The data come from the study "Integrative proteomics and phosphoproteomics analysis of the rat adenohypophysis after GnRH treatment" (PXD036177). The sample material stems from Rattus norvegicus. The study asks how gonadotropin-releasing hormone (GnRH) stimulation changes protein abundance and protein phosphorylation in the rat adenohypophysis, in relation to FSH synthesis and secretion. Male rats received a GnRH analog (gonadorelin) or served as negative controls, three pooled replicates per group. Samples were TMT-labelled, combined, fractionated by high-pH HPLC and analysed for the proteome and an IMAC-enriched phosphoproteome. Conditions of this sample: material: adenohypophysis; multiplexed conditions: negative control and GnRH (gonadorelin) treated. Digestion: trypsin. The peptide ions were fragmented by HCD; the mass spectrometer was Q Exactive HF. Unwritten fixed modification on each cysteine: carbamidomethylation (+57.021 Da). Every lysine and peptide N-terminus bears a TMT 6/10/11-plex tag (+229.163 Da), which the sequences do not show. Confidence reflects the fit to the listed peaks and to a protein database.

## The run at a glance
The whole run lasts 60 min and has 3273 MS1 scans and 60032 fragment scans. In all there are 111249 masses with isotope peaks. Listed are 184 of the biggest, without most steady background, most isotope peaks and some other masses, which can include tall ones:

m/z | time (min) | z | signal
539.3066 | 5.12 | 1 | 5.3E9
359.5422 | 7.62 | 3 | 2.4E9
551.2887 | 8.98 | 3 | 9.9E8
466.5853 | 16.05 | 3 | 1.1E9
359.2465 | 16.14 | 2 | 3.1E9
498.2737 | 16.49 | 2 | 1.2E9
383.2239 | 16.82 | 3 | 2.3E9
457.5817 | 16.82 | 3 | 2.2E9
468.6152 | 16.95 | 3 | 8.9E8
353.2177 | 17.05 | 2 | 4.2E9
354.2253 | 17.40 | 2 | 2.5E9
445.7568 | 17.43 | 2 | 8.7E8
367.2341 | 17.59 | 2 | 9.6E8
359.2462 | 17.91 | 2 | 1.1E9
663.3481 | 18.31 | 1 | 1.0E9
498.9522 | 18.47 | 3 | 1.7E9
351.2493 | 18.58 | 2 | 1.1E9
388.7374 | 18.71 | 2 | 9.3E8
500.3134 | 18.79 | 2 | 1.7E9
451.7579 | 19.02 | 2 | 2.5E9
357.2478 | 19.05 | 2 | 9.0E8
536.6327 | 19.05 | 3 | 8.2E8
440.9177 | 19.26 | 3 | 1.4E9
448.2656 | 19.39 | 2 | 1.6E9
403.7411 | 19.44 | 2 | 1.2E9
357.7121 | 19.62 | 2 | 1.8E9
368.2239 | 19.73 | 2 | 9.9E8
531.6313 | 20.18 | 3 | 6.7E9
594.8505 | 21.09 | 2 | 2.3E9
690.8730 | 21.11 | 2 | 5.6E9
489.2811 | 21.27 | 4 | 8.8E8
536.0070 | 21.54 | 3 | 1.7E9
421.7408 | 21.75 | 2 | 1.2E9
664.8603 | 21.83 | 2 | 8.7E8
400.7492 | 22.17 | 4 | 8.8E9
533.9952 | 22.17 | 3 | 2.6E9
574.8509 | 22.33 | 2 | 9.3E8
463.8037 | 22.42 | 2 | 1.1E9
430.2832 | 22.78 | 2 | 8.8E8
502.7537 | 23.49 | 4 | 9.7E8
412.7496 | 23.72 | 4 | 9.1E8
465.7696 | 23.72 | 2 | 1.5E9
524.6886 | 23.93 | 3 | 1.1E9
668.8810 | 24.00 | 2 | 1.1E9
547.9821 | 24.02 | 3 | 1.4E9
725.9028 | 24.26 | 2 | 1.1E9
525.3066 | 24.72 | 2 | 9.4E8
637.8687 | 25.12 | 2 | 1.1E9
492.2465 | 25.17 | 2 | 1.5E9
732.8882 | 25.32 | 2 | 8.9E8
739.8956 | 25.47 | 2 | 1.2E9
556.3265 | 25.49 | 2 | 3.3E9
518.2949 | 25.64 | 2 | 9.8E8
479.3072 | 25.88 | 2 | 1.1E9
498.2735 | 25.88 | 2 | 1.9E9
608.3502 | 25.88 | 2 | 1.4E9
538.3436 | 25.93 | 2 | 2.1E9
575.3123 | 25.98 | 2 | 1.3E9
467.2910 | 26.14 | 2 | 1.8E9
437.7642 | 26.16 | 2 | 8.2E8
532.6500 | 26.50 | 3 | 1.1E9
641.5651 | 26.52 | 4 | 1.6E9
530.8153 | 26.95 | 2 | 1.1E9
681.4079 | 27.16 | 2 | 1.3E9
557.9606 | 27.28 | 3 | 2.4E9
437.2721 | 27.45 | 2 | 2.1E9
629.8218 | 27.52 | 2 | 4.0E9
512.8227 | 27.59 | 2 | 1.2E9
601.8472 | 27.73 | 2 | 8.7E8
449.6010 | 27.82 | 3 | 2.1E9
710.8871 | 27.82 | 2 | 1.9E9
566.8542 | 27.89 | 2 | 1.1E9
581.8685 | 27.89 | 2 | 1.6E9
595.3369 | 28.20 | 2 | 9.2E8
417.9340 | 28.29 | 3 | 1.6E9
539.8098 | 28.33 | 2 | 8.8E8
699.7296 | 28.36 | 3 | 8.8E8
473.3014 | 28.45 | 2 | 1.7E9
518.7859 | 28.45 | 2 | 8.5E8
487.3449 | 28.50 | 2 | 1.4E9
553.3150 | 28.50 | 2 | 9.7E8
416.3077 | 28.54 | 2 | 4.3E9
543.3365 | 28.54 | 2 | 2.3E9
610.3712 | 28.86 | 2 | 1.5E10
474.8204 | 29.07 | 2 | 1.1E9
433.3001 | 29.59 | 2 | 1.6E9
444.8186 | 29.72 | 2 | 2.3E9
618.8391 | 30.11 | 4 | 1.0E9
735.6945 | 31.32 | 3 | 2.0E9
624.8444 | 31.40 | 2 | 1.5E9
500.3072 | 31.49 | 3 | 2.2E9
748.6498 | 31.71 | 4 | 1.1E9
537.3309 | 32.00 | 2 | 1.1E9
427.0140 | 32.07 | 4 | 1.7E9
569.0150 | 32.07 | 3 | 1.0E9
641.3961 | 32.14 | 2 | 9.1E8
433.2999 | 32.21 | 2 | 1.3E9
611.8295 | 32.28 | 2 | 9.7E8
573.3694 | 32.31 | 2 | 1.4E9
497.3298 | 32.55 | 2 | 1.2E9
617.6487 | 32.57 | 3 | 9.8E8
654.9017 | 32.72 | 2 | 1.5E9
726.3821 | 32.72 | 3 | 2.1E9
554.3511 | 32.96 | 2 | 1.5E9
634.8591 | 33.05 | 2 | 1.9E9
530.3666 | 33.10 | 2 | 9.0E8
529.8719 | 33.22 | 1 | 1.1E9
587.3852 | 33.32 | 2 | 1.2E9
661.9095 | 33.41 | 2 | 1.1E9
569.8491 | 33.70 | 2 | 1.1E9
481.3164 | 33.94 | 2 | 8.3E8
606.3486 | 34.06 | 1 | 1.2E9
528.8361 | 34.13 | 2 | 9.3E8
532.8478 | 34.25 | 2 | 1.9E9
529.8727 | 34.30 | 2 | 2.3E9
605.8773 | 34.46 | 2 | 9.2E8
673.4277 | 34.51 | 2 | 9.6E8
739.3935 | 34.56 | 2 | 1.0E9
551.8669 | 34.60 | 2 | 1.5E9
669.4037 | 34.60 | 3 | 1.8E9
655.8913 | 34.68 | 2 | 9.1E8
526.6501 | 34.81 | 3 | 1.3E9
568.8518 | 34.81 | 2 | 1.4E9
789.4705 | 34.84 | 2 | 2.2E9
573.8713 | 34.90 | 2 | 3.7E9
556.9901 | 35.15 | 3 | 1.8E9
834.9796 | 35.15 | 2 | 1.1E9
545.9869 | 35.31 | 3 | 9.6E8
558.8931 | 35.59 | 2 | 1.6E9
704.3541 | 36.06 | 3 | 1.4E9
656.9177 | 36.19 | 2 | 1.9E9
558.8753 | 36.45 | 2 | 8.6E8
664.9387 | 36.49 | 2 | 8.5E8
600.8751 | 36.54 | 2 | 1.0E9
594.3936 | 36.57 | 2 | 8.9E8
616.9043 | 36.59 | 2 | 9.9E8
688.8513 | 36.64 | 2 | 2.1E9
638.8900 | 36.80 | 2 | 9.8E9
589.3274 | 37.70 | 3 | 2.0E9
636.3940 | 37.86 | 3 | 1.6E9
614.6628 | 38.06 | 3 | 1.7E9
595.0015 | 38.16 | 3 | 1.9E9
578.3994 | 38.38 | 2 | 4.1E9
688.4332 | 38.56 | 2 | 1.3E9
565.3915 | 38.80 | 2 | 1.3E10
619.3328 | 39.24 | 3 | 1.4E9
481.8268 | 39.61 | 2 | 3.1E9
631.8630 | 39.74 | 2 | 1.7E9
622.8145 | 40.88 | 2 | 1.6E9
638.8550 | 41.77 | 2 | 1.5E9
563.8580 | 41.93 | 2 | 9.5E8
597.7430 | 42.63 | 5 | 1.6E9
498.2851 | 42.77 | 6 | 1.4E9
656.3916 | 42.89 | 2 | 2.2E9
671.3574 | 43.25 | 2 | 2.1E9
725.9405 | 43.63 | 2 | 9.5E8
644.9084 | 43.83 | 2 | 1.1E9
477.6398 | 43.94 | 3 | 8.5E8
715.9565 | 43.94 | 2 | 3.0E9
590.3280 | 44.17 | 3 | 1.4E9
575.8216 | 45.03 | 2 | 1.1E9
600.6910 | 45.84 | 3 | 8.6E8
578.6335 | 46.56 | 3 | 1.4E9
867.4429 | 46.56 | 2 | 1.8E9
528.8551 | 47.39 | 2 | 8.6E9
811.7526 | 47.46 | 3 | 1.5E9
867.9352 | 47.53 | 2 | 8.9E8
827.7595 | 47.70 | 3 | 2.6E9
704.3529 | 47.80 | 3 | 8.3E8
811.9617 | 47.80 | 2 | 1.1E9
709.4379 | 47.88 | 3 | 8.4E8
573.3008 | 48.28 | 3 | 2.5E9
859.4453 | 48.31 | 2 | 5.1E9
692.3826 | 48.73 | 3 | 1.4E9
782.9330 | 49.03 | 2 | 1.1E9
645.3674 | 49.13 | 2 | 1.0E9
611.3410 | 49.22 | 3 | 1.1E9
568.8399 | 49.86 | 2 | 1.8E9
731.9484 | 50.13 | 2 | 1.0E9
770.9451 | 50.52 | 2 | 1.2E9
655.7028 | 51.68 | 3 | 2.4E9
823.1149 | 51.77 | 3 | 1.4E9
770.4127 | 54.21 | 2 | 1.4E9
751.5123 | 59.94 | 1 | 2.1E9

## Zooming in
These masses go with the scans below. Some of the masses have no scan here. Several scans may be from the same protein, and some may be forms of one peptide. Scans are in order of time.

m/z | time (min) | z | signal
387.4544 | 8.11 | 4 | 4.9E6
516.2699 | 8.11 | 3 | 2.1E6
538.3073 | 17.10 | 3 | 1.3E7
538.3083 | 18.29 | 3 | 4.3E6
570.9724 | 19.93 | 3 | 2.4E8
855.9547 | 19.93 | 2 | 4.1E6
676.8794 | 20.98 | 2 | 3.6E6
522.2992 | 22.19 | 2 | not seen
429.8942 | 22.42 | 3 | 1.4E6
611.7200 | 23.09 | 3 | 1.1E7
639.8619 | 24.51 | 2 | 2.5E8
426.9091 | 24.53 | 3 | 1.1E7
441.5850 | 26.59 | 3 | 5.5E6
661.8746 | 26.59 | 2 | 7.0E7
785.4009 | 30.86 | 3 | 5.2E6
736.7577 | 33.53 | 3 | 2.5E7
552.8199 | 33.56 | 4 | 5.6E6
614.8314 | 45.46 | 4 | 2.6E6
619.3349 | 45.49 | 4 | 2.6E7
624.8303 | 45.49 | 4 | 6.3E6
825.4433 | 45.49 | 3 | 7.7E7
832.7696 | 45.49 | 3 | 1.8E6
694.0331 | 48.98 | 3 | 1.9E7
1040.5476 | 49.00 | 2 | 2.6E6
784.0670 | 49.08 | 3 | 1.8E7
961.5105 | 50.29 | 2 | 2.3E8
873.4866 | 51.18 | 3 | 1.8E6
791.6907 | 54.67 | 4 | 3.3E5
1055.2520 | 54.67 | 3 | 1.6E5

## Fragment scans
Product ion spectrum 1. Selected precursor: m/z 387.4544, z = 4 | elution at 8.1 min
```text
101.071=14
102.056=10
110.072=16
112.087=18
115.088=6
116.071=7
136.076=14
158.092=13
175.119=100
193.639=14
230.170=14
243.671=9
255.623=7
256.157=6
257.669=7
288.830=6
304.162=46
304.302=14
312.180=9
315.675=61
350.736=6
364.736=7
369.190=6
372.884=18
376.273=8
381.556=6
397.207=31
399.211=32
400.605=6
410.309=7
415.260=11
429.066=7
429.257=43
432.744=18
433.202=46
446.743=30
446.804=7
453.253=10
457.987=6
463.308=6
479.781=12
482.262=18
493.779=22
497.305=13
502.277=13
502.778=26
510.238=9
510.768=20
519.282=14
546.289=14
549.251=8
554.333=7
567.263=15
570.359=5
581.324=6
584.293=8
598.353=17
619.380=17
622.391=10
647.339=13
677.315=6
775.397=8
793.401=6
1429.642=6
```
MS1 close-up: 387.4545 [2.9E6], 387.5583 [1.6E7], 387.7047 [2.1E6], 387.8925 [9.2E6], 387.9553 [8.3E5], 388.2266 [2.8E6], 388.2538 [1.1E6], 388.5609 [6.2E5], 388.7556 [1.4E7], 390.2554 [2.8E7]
Peak assignments: y1+ +R = 175.12; y2+ +H = 312.18; y3+ +S = 399.21; y5+ +GQ = 584.29; b1++ +R = 193.64; b3++ +ED = 315.68; b4+ +Y = 793.40; b4++ = 397.21; b5++ +V = 446.74; b6++ +A = 482.26; b7++ +G = 510.77; y1-NH3+ = 158.09; y4-NH3+ = 510.24; y4-NH3++ = 255.62; y5-NH3+ = 567.26; y7-NH3++ = 369.19; b2-H2O+ = 497.31; b4-H2O+ = 775.40; immonium Q = 101.07; immonium E = 102.06; immonium H = 110.07; immonium R-NH3 = 112.09; immonium Y = 136.08; intact tag = 230.17
Best match: REDYVAGQSHR
Est. probability: 99%
Alternative assignments: none in contention
From: RB binding protein 6, ubiquitin ligase (Rbbp6, A0ABK0LEQ4)

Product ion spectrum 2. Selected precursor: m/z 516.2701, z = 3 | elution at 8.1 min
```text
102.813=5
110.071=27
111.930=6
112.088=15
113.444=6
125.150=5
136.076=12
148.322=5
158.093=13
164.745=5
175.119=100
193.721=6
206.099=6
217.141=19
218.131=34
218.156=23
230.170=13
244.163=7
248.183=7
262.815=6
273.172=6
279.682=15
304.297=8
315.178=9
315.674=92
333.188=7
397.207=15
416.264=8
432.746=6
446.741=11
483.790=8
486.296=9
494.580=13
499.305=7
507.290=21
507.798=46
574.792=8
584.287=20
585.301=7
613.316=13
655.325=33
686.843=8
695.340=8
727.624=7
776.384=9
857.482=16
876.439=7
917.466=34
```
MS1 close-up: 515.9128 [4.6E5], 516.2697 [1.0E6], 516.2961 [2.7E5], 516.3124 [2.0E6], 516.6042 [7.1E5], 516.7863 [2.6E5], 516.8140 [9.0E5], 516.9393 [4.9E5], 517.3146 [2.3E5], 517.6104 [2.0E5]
The same neutral mass as scan 1, at another charge and at about the same time. Recurring here: that scan's b3++, b4++, b5++, y1+ and y5+.
Peak assignments: y1+ +R = 175.12; y5+ = 584.29; y6+ +A = 655.33; y8+ +YV = 917.47; b3++ +RED = 315.67; b4++ +Y = 397.21; b5++ +V = 446.74; b8++ +AGQ = 574.79; b10++ +SH = 686.84; y1-NH3+ = 158.09; b3-NH3+ = 613.32; b4-NH3+ = 776.38; immonium H = 110.07; immonium R-NH3 = 112.09; immonium Y = 136.08; intact tag = 230.17
Best match: REDYVAGQSHR
Est. probability: 98%
Alternative assignments: none in contention
From: RB binding protein 6, ubiquitin ligase (Rbbp6, A0ABK0LEQ4)

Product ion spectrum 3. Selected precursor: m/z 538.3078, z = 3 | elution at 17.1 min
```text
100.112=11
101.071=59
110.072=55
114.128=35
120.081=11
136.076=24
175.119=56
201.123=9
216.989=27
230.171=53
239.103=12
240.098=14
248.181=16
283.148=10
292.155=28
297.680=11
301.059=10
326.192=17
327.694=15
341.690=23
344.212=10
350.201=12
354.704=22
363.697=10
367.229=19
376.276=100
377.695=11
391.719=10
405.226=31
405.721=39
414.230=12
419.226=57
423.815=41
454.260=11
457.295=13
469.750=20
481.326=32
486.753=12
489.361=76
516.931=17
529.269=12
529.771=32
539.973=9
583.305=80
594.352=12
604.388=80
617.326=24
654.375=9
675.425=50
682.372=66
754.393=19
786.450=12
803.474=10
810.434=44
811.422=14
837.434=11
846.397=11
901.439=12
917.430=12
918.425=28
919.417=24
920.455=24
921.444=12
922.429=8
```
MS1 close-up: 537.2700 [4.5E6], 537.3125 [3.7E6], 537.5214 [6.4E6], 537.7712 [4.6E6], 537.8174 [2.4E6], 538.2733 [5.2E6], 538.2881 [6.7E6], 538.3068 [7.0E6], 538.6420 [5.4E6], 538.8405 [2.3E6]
Peak assignments: y1+ +K = 376.28; y2+ +L = 489.36; y3+ +N[Deamidated] = 604.39; y4+ +A = 675.43; y5+ +Q = 803.47; b1+ +H = 367.23; b2+ +S = 454.26; b3+ +E = 583.31; b3++ = 292.16; b4+ +V = 682.37; b4++ = 341.69; b5+ +Q = 810.43; b5++ = 405.72; b6++ +Q = 469.75; y5-NH3+ = 786.45; b3-H2O++ = 283.15; a4+ = 654.38; immonium Q = 101.07; immonium H = 110.07; intact tag = 230.17
Best match: HSEVQQAN[Deamidated]LK
Est. probability: 99%
Alternative assignments: none in contention
From: Coatomer subunit beta' (Copb2, O35142)

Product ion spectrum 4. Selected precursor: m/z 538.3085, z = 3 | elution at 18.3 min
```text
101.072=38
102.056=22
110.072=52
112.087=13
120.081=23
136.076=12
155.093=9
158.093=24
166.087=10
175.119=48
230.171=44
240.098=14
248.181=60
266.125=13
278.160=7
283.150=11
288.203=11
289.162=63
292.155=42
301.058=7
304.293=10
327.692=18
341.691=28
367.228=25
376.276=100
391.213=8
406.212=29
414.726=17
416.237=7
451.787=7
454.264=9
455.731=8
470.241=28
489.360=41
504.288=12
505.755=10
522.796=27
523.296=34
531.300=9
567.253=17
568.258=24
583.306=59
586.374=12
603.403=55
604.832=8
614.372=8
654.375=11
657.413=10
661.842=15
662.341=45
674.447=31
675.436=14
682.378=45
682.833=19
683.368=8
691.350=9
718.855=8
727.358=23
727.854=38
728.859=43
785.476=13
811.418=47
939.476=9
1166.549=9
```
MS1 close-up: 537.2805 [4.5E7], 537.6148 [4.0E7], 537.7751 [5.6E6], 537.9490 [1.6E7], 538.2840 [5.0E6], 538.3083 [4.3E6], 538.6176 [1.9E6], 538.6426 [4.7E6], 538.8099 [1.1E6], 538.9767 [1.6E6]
The same precursor as scan 3. A modification may sit on another residue here, which would move the fragments between the two sites. Recurring here: that scan's b1+, b2+, b3+, b3++, b4+, b4++, y1+ and y2+.
Peak assignments: y1+ +K = 376.28; y2+ +L = 489.36; y3+ +N = 603.40; y4+ +A = 674.45; y9+++ = 416.24; b1+ +H = 367.23; b2+ +S = 454.26; b3+ +E = 583.31; b3++ = 292.16; b4+ +V = 682.38; b4++ = 341.69; b5+ +Q[Deamidated] = 811.42; b5++ = 406.21; b6+ +Q = 939.48; b6++ = 470.24; b7++ +A = 505.76; y3-NH3+ = 586.37; y4-NH3+ = 657.41; y5-NH3+ = 785.48; b3-H2O++ = 283.15; a4+ = 654.38; immonium Q = 101.07; immonium E = 102.06; immonium H = 110.07; intact tag = 230.17
Best match: HSEVQ[Deamidated]QANLK
Est. probability: 99%
Alternative assignments: none in contention
From: Coatomer subunit beta' (Copb2, O35142)

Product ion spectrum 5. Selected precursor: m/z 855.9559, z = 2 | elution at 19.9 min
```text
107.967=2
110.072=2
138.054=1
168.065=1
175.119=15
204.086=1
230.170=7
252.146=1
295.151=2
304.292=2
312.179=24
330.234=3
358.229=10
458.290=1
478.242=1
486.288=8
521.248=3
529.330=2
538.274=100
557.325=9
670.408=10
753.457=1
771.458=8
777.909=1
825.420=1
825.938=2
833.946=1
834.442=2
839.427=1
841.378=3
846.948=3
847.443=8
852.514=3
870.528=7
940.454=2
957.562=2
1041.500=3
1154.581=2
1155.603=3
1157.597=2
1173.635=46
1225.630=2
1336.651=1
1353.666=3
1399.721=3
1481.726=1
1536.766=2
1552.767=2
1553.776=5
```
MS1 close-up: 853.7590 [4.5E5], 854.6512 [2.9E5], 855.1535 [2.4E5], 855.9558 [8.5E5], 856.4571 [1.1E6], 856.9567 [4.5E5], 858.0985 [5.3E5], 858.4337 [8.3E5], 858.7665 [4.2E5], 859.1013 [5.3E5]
Peak assignments: y1+ +R = 175.12; y2+ +H = 312.18; y4+ +PE = 538.27; y7+ +STD = 841.38; y8+ +V = 940.45; y9+ +T = 1041.50; y9++ = 521.25; y10+ +L = 1154.58; y11+ +A = 1225.63; y12+ +Q = 1353.67; b1+ +Q = 358.23; b2+ +Q = 486.29; b3+ +A = 557.33; b4+ +L = 670.41; b5+ +T = 771.46; b6+ +V = 870.53; b7+ +S = 957.56; b9+ +TD = 1173.64; b11+ +PE = 1399.72; y2-NH3+ = 295.15; y12-NH3+ = 1336.65; b6-H2O+ = 852.51; a1+ = 330.23; a2+ = 458.29; a3+ = 529.33; p-H2O++ = 846.95; p-NH3++ = 847.44; immonium H = 110.07; intact tag = 230.17
Best match: QQALTVSTDPEHR
Est. probability: 99%
Alternative assignments: none in contention
From: Coatomer subunit beta' (Copb2, O35142)

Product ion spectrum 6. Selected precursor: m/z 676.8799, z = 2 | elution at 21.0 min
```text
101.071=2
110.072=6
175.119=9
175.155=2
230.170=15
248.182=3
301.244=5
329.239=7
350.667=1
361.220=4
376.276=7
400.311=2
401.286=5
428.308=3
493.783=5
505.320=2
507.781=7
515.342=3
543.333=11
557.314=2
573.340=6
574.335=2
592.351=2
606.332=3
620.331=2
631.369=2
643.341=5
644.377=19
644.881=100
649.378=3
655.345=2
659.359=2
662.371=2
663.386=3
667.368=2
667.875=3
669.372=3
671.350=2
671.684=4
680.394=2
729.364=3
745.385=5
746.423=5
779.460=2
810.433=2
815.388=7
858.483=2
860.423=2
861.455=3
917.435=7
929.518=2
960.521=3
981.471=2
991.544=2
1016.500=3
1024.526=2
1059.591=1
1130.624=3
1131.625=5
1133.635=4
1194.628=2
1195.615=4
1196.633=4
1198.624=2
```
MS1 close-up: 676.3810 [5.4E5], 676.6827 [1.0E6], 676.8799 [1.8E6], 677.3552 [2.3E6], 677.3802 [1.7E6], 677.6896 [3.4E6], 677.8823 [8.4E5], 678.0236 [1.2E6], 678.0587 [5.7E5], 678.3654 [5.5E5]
Peak assignments: y1+ +K = 376.28; y2+ +E = 505.32; y3+ +S = 592.35; y4+ +A = 663.39; y5+ +M[Oxidation] = 810.43; y7+ +VD = 1024.53; b1+ +V = 329.24; b2+ +V = 428.31; b3+ +D = 543.33; y3-H2O+ = 574.34; y5-CH4SO+ = 746.42; y6-CH4SO+ = 861.46; y7-CH4SO+ = 960.52; a1+ = 301.24; a2+ = 400.31; a3+ = 515.34; p-CH4SO++ = 644.88; p-H2O++ = 667.88; intact tag = 230.17
Best match: VVDM[Oxidation]ASEK
Est. probability: 99%
Alternative assignments: none in contention
From: SAP domain-containing ribonucleoprotein (Sarnp, Q498U4)

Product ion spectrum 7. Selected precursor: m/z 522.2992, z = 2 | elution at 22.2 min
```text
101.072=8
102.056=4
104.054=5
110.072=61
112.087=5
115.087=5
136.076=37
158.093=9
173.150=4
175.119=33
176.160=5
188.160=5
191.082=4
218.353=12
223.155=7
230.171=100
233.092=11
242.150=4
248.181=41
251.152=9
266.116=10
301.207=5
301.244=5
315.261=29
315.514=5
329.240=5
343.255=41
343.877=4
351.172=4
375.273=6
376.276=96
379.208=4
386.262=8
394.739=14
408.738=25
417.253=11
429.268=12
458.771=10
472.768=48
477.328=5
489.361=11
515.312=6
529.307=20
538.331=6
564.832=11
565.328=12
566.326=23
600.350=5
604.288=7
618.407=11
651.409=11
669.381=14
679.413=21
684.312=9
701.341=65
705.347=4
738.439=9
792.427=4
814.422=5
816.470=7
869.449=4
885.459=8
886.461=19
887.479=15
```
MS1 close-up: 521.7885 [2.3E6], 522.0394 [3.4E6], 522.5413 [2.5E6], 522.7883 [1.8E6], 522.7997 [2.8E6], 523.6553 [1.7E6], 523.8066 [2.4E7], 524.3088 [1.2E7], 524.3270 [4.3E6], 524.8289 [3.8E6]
Peak assignments: y1+ +R = 175.12; y5+ = 604.29; y6+ +P = 701.34; y6++ = 351.17; b1+ +L = 343.26; b4+ +PPN = 651.41; b5+ +S = 738.44; y1-NH3+ = 158.09; y6-NH3+ = 684.31; a1+ = 315.26; immonium M = 104.05; immonium R-NH3 = 112.09; intact tag = 230.17
Best match: LPPNSMR
Est. probability: 75%
Alternative assignments: none in contention
From: Enoyl-CoA delta isomerase 2 (Eci2, Q5XIC0), if the peptide is right

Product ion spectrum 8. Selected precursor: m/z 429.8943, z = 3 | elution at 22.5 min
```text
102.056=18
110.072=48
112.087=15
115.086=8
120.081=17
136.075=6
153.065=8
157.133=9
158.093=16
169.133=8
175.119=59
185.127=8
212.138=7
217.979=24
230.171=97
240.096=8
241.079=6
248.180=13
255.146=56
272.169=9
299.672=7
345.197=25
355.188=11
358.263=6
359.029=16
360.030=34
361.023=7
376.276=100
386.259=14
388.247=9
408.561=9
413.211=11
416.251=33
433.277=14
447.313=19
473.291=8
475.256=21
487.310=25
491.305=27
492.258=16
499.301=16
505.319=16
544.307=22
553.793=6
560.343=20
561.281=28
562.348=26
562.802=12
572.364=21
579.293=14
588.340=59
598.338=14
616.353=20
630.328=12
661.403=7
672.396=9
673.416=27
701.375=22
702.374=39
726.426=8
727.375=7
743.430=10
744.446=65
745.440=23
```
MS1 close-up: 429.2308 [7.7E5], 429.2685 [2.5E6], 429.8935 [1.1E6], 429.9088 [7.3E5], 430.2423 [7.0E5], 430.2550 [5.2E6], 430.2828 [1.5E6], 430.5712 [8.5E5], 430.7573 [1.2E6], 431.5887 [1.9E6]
Peak assignments: y1+ +K = 376.28; y2+ +D = 491.31; y3+ +A = 562.35; y4++ +M[Oxidation] = 355.19; b1+ +D = 345.20; b2+ +F = 492.26; b3+ +S = 579.29; y1-H2O+ = 358.26; y2-H2O+ = 473.29; b3-H2O+ = 561.28; p-CH4SO+++ = 408.56; immonium F = 120.08; intact tag = 230.17
Best match: DFSM[Oxidation]ADK
Est. probability: 99%
Alternative assignments: none in contention
From: Coatomer subunit beta' (Copb2, O35142)

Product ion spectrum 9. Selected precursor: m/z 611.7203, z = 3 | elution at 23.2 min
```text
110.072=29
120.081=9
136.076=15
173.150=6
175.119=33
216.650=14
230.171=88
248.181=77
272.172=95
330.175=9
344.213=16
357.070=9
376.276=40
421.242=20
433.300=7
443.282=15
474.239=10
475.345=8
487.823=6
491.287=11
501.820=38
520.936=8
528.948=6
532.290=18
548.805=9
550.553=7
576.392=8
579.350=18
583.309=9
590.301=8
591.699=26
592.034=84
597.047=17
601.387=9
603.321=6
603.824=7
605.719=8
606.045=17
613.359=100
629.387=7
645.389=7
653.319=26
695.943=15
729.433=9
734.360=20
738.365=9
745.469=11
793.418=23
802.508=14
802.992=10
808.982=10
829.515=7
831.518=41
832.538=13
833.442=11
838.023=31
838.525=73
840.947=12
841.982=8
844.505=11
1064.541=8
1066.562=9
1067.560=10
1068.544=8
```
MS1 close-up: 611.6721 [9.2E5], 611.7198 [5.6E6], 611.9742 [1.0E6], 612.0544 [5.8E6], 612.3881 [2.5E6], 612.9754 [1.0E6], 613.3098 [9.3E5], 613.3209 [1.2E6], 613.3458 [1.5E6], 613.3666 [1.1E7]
Peak assignments: y1+ +K = 376.28; y2+ +V = 475.35; y3+ +T = 576.39; y6+ +PSA = 831.52; y9++ +TTK = 695.94; y10++ +V = 745.47; b1+ +N = 344.21; b2+ +V = 443.28; b4+ +TT = 645.39; b5++ +K = 501.82; b8++ +PSA = 629.39; b10++ +TV = 729.43; p-H2O+++ = 605.72; p-NH3+++ = 606.05; intact tag = 230.17
Best match: NVTTKPSATVK
Est. probability: 99%
Alternative assignments: none in contention
From: RB binding protein 6, ubiquitin ligase (Rbbp6, A0ABK0LEQ4)

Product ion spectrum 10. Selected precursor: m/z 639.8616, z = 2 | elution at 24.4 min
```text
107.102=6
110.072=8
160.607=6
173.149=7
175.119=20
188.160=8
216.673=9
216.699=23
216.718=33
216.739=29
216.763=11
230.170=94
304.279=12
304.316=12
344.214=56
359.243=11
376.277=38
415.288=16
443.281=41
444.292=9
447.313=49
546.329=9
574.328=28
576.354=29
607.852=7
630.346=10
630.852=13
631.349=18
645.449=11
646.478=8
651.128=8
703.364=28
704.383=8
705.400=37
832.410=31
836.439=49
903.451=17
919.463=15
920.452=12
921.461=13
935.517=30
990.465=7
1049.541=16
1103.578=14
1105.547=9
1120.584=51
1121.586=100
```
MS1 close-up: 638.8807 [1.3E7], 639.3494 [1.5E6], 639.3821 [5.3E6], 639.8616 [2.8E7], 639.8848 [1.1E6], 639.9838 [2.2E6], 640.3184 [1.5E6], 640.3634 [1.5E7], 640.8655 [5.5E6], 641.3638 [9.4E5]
Peak assignments: y1+ +K = 376.28; y2+ +A = 447.31; y3+ +E = 576.35; y4+ +E = 705.40; y5+ +M = 836.44; y6+ +V = 935.52; b1+ +N = 344.21; b2+ +V = 443.28; b3+ +M = 574.33; b4+ +E = 703.36; b5+ +E = 832.41; b6+ +A = 903.45; y1-NH3+ = 359.24; a2+ = 415.29; a3+ = 546.33; p-H2O++ = 630.85; p-NH3++ = 631.35; intact tag = 230.17
Best match: NVMEEAK
Est. probability: 99%
Alternative assignments: none in contention
From: Coatomer subunit beta' (Copb2, O35142)

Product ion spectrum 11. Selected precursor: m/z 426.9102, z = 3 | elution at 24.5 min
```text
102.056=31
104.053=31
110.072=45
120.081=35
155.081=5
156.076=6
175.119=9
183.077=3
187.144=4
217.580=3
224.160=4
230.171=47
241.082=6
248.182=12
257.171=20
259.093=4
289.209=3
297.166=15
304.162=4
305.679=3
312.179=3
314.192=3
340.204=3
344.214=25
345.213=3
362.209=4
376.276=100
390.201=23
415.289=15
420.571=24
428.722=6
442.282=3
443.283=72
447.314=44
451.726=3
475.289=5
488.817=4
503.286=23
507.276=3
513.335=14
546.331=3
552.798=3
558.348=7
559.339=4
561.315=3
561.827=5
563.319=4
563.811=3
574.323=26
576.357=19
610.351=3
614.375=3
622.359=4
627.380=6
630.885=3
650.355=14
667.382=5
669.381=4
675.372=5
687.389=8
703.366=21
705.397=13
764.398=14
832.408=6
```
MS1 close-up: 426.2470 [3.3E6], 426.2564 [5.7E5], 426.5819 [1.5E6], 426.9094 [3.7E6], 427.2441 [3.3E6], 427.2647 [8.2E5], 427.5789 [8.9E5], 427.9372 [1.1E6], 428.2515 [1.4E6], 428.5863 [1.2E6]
Same neutral mass as scan 10, at another charge and at about the same time. The peaks in common include scan 10's b2+, b3+, b4+, b5+, y1+, y2+, y3+ and y4+.
Peak assignments: y1+ +K = 376.28; y2+ +A = 447.31; y2++ = 224.16; y3+ +E = 576.36; y4+ +E = 705.40; b1+ +N = 344.21; b2+ +V = 443.28; b3+ +M = 574.32; b4+ +E = 703.37; b5+ +E = 832.41; y3-H2O+ = 558.35; y4-H2O+ = 687.39; a2+ = 415.29; a3+ = 546.33; a4+ = 675.37; int. EE-H2O = 241.08; int. EE = 259.09; immonium E = 102.06; immonium M = 104.05; intact tag = 230.17
Best match: NVMEEAK
Est. probability: 99%
Alternative assignments: none in contention
From: Coatomer subunit beta' (Copb2, O35142)

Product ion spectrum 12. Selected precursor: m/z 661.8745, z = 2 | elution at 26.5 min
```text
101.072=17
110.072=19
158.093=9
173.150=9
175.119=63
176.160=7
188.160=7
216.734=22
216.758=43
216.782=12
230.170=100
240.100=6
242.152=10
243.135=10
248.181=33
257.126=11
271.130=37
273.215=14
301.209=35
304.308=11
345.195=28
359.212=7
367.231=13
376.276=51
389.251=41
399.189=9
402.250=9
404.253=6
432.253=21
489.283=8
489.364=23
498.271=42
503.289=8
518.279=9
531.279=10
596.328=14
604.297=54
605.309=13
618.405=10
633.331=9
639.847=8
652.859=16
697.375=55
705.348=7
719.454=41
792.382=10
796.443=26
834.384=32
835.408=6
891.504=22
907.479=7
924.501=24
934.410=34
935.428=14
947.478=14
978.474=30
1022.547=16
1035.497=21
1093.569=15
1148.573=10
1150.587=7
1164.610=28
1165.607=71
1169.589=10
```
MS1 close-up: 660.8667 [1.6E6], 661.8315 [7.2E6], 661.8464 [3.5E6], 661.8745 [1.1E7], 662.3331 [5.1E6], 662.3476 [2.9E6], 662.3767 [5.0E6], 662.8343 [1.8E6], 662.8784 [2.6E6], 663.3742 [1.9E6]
Peak assignments: y1+ +K = 376.28; y2+ +I = 489.36; y3+ +E = 618.41; y4+ +T = 719.45; y6+ +GD = 891.50; y7+ +M = 1022.55; b1+ +A = 301.21; b2+ +M = 432.25; b4+ +GD = 604.30; b5+ +T = 705.35; b6+ +E = 834.38; b7+ +I = 947.48; a1+ = 273.22; a2+ = 404.25; intact tag = 230.17
Best match: AMGDTEIK
Est. probability: 99%
Alternative assignments: none in contention
From: Coatomer subunit beta' (Copb2, O35142)

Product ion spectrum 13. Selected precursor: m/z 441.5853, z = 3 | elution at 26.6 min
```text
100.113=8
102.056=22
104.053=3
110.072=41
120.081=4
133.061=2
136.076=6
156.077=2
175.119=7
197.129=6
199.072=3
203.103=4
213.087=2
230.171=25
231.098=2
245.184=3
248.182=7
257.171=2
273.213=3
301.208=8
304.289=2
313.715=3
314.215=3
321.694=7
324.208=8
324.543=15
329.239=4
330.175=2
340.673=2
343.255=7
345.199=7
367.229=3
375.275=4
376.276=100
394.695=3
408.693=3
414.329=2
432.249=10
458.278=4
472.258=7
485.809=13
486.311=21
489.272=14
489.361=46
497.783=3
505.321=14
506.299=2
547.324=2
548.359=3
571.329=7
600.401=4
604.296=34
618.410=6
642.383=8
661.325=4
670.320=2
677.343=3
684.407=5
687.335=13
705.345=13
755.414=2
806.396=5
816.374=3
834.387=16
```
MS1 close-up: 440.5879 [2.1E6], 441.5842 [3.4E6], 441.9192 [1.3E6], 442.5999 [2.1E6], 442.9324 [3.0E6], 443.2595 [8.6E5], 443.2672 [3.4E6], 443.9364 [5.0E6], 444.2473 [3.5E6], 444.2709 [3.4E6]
Same neutral mass as scan 12, at another charge and at about the same time. Shared peaks include that scan's b1+, b2+, b4+, b5+, b6+, y1+, y2+ and y3+.
Peak assignments: y1+ +K = 376.28; y2+ +I = 489.36; y2++ = 245.18; y3+ +E = 618.41; b1+ +A = 301.21; b2+ +M = 432.25; b3+ +G = 489.27; b4+ +D = 604.30; b5+ +T = 705.35; b6+ +E = 834.39; b5-H2O+ = 687.34; b6-H2O+ = 816.37; a1+ = 273.21; a6+ = 806.40; int. TE-CO = 203.10; int. TE-H2O = 213.09; int. TE = 231.10; immonium E = 102.06; immonium M = 104.05; intact tag = 230.17
Best match: AMGDTEIK
Est. probability: 99%
Alternative assignments: none in contention
From: Coatomer subunit beta' (Copb2, O35142)

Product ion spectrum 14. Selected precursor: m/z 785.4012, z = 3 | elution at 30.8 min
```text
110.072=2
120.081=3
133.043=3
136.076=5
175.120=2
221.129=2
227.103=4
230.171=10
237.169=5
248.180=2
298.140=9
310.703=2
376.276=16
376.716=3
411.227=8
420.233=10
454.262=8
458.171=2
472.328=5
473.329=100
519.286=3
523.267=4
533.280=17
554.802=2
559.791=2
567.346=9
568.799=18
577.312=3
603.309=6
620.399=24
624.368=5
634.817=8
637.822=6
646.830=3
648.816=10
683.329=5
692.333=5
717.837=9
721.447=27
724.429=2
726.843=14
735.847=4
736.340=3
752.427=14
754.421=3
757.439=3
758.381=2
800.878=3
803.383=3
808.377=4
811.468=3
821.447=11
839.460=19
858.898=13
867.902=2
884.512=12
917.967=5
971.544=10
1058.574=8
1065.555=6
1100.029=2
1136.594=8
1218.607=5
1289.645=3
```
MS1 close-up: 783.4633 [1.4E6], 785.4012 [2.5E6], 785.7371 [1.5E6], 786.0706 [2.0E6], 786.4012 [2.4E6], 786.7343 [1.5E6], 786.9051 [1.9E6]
Peak assignments: y1+ +K = 376.28; y2+ +P = 473.33; y2++ = 237.17; y3+ +F = 620.40; y3++ = 310.70; y4+ +T = 721.45; y5+ +Y = 884.51; y6+ +S = 971.54; y7+ +S = 1058.57; y8+ +C = 1218.61; y9+ +A = 1289.65; y11++ +PE = 758.38; b2+ +SH = 454.26; b3+ +L = 567.35; b4+ +G = 624.37; b5+ +Q = 752.43; b5++ = 376.72; b6+ +S = 839.46; b6++ = 420.23; b8+ +PE = 1065.56; b8++ = 533.28; b9+ +A = 1136.59; b9++ = 568.80; b10++ +C = 648.82; b11++ +S = 692.33; b12++ +S = 735.85; b14++ +YT = 867.90; b6-H2O+ = 821.45; b6-H2O++ = 411.23; b9-H2O++ = 559.79; b11-H2O++ = 683.33; b12-H2O++ = 726.84; b13-H2O++ = 808.38; b14-H2O++ = 858.90; a5+ = 724.43; a6+ = 811.47; int. PE = 227.10; int. PEA = 298.14; int. PEAC = 458.17; immonium H = 110.07; immonium F = 120.08; immonium C(cam) = 133.04; immonium Y = 136.08; intact tag = 230.17
Best match: SHLGQSPEACSSYTFPK
Est. probability: 99%
Alternative assignments: none in contention
From: Enoyl-CoA delta isomerase 2 (Eci2, Q5XIC0)

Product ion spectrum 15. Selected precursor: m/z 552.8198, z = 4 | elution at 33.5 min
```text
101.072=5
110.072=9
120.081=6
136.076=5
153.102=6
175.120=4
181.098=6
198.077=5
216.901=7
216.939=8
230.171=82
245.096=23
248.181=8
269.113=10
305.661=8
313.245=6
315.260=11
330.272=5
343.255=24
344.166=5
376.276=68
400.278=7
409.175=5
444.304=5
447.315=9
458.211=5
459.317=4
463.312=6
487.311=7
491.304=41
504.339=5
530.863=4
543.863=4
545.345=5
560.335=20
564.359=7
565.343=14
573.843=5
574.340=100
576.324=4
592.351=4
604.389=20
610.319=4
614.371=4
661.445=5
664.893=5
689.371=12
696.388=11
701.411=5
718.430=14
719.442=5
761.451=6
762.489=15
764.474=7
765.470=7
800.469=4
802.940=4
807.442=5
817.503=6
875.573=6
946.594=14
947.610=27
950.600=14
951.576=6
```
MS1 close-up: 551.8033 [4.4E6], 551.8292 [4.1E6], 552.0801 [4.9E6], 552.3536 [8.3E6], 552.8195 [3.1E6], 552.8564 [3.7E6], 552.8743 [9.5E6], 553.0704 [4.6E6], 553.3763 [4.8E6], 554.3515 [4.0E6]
Peak assignments: y1+ +K = 376.28; y2+ +D = 491.30; y3+ +L = 604.39; y4+ +N = 718.43; y5+ +V = 817.50; b2+ +GL = 400.28; b3+ +S = 487.31; b4+ +S = 574.34; b5+ +D = 689.37; b9++ = 696.39; b11++ +VN = 802.94; y4-NH3+ = 701.41; y5-NH3+ = 800.47; b7-H2O++ = 565.34; a3+ = 459.32; int. PM[Oxidation] = 245.10; int. PM[Oxidation]V = 344.17; int. PM[Oxidation]VN = 458.21; intact tag = 230.17
Best match: GLSSDTKPM[Oxidation]VNLDK
Est. probability: 98%
Alternative assignments: none in contention
From: SAP domain-containing ribonucleoprotein (Sarnp, Q498U4)

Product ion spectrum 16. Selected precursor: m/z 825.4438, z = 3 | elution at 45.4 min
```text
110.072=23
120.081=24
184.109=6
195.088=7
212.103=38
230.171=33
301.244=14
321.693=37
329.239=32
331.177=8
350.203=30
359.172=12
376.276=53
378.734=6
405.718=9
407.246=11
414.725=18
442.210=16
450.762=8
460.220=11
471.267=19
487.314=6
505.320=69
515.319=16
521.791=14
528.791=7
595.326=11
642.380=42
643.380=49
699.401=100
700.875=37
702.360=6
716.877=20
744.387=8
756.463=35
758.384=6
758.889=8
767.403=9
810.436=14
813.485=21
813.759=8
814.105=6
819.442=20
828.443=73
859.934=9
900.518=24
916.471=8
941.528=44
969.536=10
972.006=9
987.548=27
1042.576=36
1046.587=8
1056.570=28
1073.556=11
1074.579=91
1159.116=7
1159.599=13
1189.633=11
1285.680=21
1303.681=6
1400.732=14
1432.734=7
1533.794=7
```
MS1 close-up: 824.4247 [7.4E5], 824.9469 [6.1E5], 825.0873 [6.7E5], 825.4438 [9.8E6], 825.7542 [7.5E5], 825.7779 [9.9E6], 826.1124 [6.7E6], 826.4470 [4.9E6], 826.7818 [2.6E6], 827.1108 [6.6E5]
Peak assignments: y1+ +K = 376.28; y2+ +E = 505.32; y3+ +H = 642.38; y3++ = 321.69; y4+ +G = 699.40; y4++ = 350.20; y5+ +E = 828.44; y5++ = 414.73; y6+ +L = 941.53; y6++ = 471.27; y7+ +T = 1042.58; y7++ = 521.79; y8++ +F = 595.33; y9+ +N = 1303.68; y10+ +P = 1400.73; y10++ = 700.88; y11++ +S = 744.39; y14++ +GSS = 859.93; y15++ +L = 916.47; b1+ +V = 329.24; b2+ +W = 515.32; b3+ +Q = 643.38; b4+ +L = 756.46; b5+ +G = 813.49; b6+ +S = 900.52; b7+ +S = 987.55; b8+ +S = 1074.58; b10+ +PN = 1285.68; b11+ +F = 1432.73; b12+ +T = 1533.79; y5-H2O+ = 810.44; y5-H2O++ = 405.72; b7-H2O+ = 969.54; b8-H2O+ = 1056.57; a1+ = 301.24; a8+ = 1046.59; p-H2O+++ = 819.44; int. PN-CO = 184.11; int. GH = 195.09; int. PN = 212.10; int. PNF = 359.17; int. PNFT = 460.22; immonium H = 110.07; immonium F = 120.08; intact tag = 230.17
Best match: VWQLGSSSPNFTLEGHEK
Est. probability: 99%
Alternative assignments: none in contention
From: Coatomer subunit beta' (Copb2, O35142)

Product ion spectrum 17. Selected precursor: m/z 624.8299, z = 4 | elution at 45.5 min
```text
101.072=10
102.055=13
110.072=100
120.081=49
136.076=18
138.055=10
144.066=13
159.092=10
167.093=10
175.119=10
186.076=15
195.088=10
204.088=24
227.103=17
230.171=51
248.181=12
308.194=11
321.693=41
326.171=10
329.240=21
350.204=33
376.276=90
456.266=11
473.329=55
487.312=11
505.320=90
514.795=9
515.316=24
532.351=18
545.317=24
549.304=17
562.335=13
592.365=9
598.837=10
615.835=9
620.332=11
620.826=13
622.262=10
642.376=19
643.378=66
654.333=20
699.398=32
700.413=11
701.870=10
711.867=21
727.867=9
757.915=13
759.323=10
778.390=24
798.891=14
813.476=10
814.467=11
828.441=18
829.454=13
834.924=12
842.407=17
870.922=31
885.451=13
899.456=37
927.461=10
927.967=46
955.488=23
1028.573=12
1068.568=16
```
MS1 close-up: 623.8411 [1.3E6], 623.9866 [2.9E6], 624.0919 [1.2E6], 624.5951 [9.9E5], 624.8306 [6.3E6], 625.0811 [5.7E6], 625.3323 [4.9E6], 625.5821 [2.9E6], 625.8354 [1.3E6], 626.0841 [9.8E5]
Relative to scan 16, this peptide measures about 21.98 Da heavier. Recurring here: that scan's b3+, b5+, y1+, y2+, y3+, y3++, y4+ and y4++. Moved by the same mass, divided by the ion's charge: scan 16's y10++ to 711.87, y14++ to 870.92, y15++ to 927.46.
Peak assignments: y1+ +K = 376.28; y2+ +E = 505.32; y3+ +H = 642.38; y3++ = 321.69; y4+ +G = 699.40; y4++ = 350.20; y10++ = 711.87; y12++ +SS = 798.89; y13++ +S = 842.41; y14++ +G = 870.92; y15++ +L = 927.46; b1+ +V = 329.24; b2+ +W = 515.32; b3+ +Q = 643.38; b5+ +LG = 813.48; y2-H2O+ = 487.31; y9-H2O++ = 654.33; p-H2O++++ = 620.33; int. GH-CO = 167.09; int. GH = 195.09; immonium Q = 101.07; immonium E = 102.06; immonium H = 110.07; immonium F = 120.08; immonium W = 159.09; intact tag = 230.17
Best match: VWQLGSSSPNFTLEGHEK plus a sodium ion in place of a proton (+21.982 Da), site not determined
Est. probability: 90%
Alternative assignments: none in contention
From: Coatomer subunit beta' (Copb2, O35142)

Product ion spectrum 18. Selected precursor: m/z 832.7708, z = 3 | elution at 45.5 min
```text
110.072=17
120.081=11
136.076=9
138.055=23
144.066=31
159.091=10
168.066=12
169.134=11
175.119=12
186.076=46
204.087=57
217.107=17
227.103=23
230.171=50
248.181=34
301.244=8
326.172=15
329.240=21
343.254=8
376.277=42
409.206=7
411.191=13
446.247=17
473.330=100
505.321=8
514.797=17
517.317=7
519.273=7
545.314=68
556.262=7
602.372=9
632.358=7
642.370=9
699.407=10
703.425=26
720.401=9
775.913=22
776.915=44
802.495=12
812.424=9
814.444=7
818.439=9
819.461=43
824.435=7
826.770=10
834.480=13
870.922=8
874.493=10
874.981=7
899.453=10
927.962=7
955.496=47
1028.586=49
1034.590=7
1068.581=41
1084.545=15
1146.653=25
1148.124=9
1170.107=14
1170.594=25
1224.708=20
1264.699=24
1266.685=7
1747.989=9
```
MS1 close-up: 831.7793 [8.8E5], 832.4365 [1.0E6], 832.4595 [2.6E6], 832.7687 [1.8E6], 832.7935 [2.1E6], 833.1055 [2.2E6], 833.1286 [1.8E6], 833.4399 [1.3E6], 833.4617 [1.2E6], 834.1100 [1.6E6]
Peak assignments: y1+ +K = 376.28; y2+ +E = 505.32; y3+ +H = 642.37; y4+ +G = 699.41; y14++ = 870.92; y17++ +WQL = 1084.55; b1+ +V = 329.24; a1+ = 301.24; p-H2O+++ = 826.77; immonium H = 110.07; immonium F = 120.08; immonium W = 159.09; intact tag = 230.17
Best match: VWQLGSSSPNFTLEGHEK plus a sodium ion in place of a proton (+21.982 Da), site not determined
Est. probability: 40%
Alternative assignments: none in contention
From: Coatomer subunit beta' (Copb2, O35142), if the peptide is right

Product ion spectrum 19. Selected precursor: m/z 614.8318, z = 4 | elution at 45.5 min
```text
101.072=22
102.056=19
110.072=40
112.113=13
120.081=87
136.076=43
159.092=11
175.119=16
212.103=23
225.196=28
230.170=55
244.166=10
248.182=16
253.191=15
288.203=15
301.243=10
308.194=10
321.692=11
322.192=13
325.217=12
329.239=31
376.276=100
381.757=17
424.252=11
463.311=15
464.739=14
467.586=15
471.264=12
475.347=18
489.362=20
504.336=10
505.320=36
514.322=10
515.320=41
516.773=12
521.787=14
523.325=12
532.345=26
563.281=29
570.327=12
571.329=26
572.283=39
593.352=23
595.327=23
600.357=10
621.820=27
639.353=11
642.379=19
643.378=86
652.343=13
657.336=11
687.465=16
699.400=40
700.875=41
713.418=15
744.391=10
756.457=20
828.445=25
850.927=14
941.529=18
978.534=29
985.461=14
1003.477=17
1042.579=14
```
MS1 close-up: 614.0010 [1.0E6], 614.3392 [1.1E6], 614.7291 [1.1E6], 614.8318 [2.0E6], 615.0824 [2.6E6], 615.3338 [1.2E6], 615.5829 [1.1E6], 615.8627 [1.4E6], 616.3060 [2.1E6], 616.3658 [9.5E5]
Peak assignments: y1+ +K = 376.28; y2+ +E = 505.32; y3+ +H = 642.38; y3++ = 321.69; y4+ +G = 699.40; y5+ +E = 828.45; y6+ +L = 941.53; y6++ = 471.26; y7+ +T = 1042.58; y7++ = 521.79; y8++ +F = 595.33; y9++ +N = 652.34; y10++ +P = 700.88; y10+++ = 467.59; y11++ +S = 744.39; y14++ +GS[Dehydrated]S = 850.93; b1+ +V = 329.24; b2+ +W = 515.32; b3+ +Q = 643.38; b4+ +L = 756.46; a1+ = 301.24; int. PN = 212.10; immonium Q = 101.07; immonium E = 102.06; immonium H = 110.07; immonium F = 120.08; immonium W = 159.09; intact tag = 230.17
Best match: VWQLGS[Dehydrated]SSPNFTLEGHEK
Est. probability: 40%
Alternative assignments: VWQLGSS[Dehydrated]SPNFTLEGHEK [40%]
From: Coatomer subunit beta' (Copb2, O35142)

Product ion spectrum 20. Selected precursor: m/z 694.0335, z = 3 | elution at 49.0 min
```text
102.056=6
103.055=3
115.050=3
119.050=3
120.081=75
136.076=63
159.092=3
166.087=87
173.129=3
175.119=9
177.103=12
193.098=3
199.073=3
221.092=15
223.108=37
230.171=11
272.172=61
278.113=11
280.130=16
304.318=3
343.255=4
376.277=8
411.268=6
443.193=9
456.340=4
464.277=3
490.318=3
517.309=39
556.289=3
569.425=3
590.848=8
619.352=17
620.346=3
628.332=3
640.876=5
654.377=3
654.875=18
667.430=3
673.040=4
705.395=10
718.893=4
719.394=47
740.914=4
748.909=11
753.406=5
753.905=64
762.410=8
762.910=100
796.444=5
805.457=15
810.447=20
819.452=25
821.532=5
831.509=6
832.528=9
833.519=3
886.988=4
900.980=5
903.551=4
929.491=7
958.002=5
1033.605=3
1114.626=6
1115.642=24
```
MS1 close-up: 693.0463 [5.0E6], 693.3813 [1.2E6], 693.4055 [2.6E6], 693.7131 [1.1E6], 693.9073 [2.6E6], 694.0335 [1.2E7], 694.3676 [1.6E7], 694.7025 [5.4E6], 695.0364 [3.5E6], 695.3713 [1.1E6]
Peak assignments: y1+ +F = 166.09; y2+ +G = 223.11; y3+ +G = 280.13; y4+ +Y = 443.19; b3+ +SFK = 821.53; b3++ = 411.27; b5+ +PD = 1033.61; b5++ = 517.31; b6++ +F = 590.85; b7++ +G = 619.35; b8++ +A = 654.88; b9++ +E = 719.39; b10++ +S = 762.91; b11++ +I = 819.45; b12++ +Y = 900.98; b13++ +G = 929.49; b14++ +G = 958.00; b10-H2O++ = 753.91; b11-H2O++ = 810.45; int. GG = 115.05; int. YG-CO = 193.10; int. YG = 221.09; int. YGG = 278.11; immonium E = 102.06; immonium F = 120.08; immonium Y = 136.08; intact tag = 230.17
Best match: SFKPDFGAESIYGGF
Est. probability: 99%
Alternative assignments: none in contention
From: Coatomer subunit beta' (Copb2, O35142)

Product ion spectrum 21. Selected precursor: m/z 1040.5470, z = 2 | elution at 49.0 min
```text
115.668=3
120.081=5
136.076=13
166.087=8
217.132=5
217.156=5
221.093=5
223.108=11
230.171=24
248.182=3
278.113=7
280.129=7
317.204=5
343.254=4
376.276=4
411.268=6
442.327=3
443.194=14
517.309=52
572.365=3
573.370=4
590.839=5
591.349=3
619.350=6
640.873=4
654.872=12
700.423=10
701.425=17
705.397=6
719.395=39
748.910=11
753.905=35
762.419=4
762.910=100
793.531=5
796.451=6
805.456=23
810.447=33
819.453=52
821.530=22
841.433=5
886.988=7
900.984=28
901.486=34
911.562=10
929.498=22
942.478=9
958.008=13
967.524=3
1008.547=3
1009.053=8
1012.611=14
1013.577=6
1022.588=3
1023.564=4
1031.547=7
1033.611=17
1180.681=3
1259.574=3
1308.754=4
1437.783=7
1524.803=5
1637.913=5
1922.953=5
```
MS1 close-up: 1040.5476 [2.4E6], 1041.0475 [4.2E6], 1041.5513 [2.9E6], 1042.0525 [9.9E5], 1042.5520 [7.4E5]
The same neutral mass as scan 20, in a different charge state and at about the same time. Recurring here: scan 20's b11++, b12++, b13++, b14++, y1+, y2+, y3+ and y4+.
Peak assignments: y1+ +F = 166.09; y2+ +G = 223.11; y3+ +G = 280.13; y4+ +Y = 443.19; b1+ +S = 317.20; b3+ +FK = 821.53; b5+ +PD = 1033.61; b6+ +F = 1180.68; b7++ +G = 619.35; b8++ +A = 654.87; b9+ +E = 1437.78; b9++ = 719.40; b10+ +S = 1524.80; b10++ = 762.91; b11+ +I = 1637.91; b11++ = 819.45; b12++ +Y = 900.98; b13++ +G = 929.50; b14++ +G = 958.01; b10-H2O++ = 753.91; b11-H2O++ = 810.45; a3+ = 793.53; p-H2O++ = 1031.55; int. YG = 221.09; int. YGG = 278.11; immonium F = 120.08; immonium Y = 136.08; intact tag = 230.17; b12++ M+1 = 901.49
Best match: SFKPDFGAESIYGGF
Est. probability: 99%
Alternative assignments: none in contention
From: Coatomer subunit beta' (Copb2, O35142)

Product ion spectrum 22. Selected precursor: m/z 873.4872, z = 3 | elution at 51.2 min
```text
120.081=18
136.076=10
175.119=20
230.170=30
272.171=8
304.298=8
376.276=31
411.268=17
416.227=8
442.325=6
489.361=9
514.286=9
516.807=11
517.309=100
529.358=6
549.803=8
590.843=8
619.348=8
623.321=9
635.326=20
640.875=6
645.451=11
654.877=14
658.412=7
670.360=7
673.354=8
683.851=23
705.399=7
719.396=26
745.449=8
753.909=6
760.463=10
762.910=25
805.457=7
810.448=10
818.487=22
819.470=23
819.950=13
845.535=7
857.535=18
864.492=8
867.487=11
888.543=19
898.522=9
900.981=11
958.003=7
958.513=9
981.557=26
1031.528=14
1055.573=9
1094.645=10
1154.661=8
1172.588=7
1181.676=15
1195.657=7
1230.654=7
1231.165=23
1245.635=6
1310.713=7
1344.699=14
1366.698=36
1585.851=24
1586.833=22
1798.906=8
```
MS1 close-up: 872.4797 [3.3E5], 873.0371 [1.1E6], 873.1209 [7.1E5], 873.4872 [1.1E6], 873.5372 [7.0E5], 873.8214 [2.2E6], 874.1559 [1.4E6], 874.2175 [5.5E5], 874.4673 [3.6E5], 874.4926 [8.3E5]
Against scan 21, the neutral mass is about 538.36 Da heavier. Shared peaks include that scan's b7++, b8++, b9++, b10++, b12++ and b14++. Moved by the same mass: scan 21's y3+ to 818.49 (y8+ here), y4+ to 981.56 (y9+ here).
Peak assignments: y1+ +R = 175.12; y8+ = 818.49; y9+ +Y = 981.56; y10+ +I = 1094.65; y11+ +S = 1181.68; y12+ +E = 1310.71; y15+ +FGA = 1585.85; b3++ +SFK = 411.27; b5++ +PD = 517.31; b6++ +F = 590.84; b7++ +G = 619.35; b8++ +A = 654.88; b9++ +E = 719.40; b10++ +S = 762.91; b12++ +IY = 900.98; b14++ +GG = 958.00; b15++ +F = 1031.53; b10-H2O++ = 753.91; b11-H2O++ = 810.45; p-H2O+++ = 867.49; immonium F = 120.08; immonium Y = 136.08; intact tag = 230.17; b14++ M+1 = 958.51
Best match: SFKPDFGAESIYGGFLLGVR
Est. probability: 99%
Alternative assignments: none in contention
From: Coatomer subunit beta' (Copb2, O35142)

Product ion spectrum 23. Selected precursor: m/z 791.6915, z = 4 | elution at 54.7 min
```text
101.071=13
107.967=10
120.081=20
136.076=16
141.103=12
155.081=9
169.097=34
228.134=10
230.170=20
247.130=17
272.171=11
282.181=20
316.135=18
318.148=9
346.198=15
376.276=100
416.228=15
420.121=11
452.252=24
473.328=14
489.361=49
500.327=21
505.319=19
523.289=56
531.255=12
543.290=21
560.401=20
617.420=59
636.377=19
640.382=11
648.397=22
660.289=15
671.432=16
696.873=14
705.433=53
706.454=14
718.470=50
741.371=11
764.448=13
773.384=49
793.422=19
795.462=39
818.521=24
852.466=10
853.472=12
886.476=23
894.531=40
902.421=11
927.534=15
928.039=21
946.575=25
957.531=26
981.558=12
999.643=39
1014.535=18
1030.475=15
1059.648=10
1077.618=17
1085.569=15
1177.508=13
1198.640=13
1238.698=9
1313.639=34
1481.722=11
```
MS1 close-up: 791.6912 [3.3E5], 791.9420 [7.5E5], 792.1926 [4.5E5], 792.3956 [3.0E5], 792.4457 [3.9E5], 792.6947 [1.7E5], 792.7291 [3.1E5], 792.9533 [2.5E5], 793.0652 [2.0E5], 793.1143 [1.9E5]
Peak assignments: y1+ +K = 376.28; y2+ +L = 489.36; y3+ +A = 560.40; y4+ +G = 617.42; y5+ +T = 718.47; y8+ +PAI = 999.64; y8++ = 500.33; b4+ = 648.40; b5+ +F = 795.46; b6+ +V = 894.53; b7+ +S = 981.56; b10+ +GCD = 1313.64; b12+ +PA = 1481.72; int. GIG = 228.13; int. PAI = 282.18; int. IM[Oxidation]G = 318.15; int. SGCD = 420.12; immonium F = 120.08; immonium Y = 136.08; intact tag = 230.17
Best match: VVGYFVSGCDPAIM[Oxidation]GIGPVPAITGALK
Est. probability: 90%
Alternative assignments: none in contention
From: 3-ketoacyl-CoA thiolase, mitochondrial (Acaa2, P13437)
Apparently also in the isolation window: DLEEGIQALM[Oxidation]QELEDGSPR, 3+, precursor 792.39. Ions: y2+ = 272.17; y4+ = 416.23; y5+ = 531.26; b5+ = 773.38; b6+ = 886.48; y8+ = 902.42; b7+ = 1014.54; b8+ = 1085.57

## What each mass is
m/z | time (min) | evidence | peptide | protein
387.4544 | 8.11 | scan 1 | REDYVAGQSHR | Rbbp6
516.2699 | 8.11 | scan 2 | REDYVAGQSHR | Rbbp6
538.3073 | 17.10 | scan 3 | HSEVQQAN[Deamidated]LK | Copb2
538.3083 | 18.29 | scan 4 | HSEVQ[Deamidated]QANLK | Copb2
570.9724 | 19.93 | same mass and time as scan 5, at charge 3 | QQALTVSTDPEHR | Copb2
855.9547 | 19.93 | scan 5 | QQALTVSTDPEHR | Copb2
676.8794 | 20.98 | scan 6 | VVDM[Oxidation]ASEK | Sarnp
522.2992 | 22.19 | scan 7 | LPPNSMR (uncertain) | Eci2, if the peptide is right
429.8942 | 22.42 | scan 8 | DFSM[Oxidation]ADK | Copb2
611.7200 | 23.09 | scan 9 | NVTTKPSATVK | Rbbp6
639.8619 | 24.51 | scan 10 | NVMEEAK | Copb2
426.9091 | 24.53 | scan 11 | NVMEEAK | Copb2
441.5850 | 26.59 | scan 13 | AMGDTEIK | Copb2
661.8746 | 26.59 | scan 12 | AMGDTEIK | Copb2
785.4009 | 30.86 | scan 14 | SHLGQSPEACSSYTFPK | Eci2
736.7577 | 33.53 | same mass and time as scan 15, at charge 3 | GLSSDTKPM[Oxidation]VNLDK | Sarnp
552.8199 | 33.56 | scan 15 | GLSSDTKPM[Oxidation]VNLDK | Sarnp
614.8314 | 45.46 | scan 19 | VWQLGS[Dehydrated]SSPNFTLEGHEK (site uncertain) | Copb2
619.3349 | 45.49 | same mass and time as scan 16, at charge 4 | VWQLGSSSPNFTLEGHEK | Copb2
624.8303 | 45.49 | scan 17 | VWQLGSSSPNFTLEGHEK with a sodium ion in place of a proton (+21.982 Da); the site is not settled | Copb2
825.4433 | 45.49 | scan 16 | VWQLGSSSPNFTLEGHEK | Copb2
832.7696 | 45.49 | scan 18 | VWQLGSSSPNFTLEGHEK and a sodium ion in place of a proton (+21.982 Da), position not fixed by the fragments (only a guess) | Copb2, if the peptide is right
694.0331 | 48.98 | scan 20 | SFKPDFGAESIYGGF | Copb2
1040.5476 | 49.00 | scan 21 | SFKPDFGAESIYGGF | Copb2
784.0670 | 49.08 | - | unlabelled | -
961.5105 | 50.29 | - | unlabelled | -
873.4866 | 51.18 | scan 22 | SFKPDFGAESIYGGFLLGVR | Copb2
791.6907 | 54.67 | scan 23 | VVGYFVSGCDPAIM[Oxidation]GIGPVPAITGALK | Acaa2
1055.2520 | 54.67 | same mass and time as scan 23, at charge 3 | VVGYFVSGCDPAIM[Oxidation]GIGPVPAITGALK | Acaa2

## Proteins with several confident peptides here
- Scans 1, 2 and 9: 2 peptides of RB binding protein 6, ubiquitin ligase (Rbbp6, A0ABK0LEQ4). These scans cover residues 919-929 and 1388-1398 of its 1827 residues.
- Scans 3, 4, 5, 8, 10, 11, 12, 13, 16, 17, 19, 20, 21 and 22: 8 peptides of Coatomer subunit beta' (Copb2, O35142). These scans cover residues 169-186, 319-336, 423-442, 602-608, 632-644 and 834-840 of its 905 residues. Scan 18 may belong here too.
- Scans 6 and 15: 2 peptides of SAP domain-containing ribonucleoprotein (Sarnp, Q498U4). These scans cover residues 81-88 and 136-149 of its 210 residues.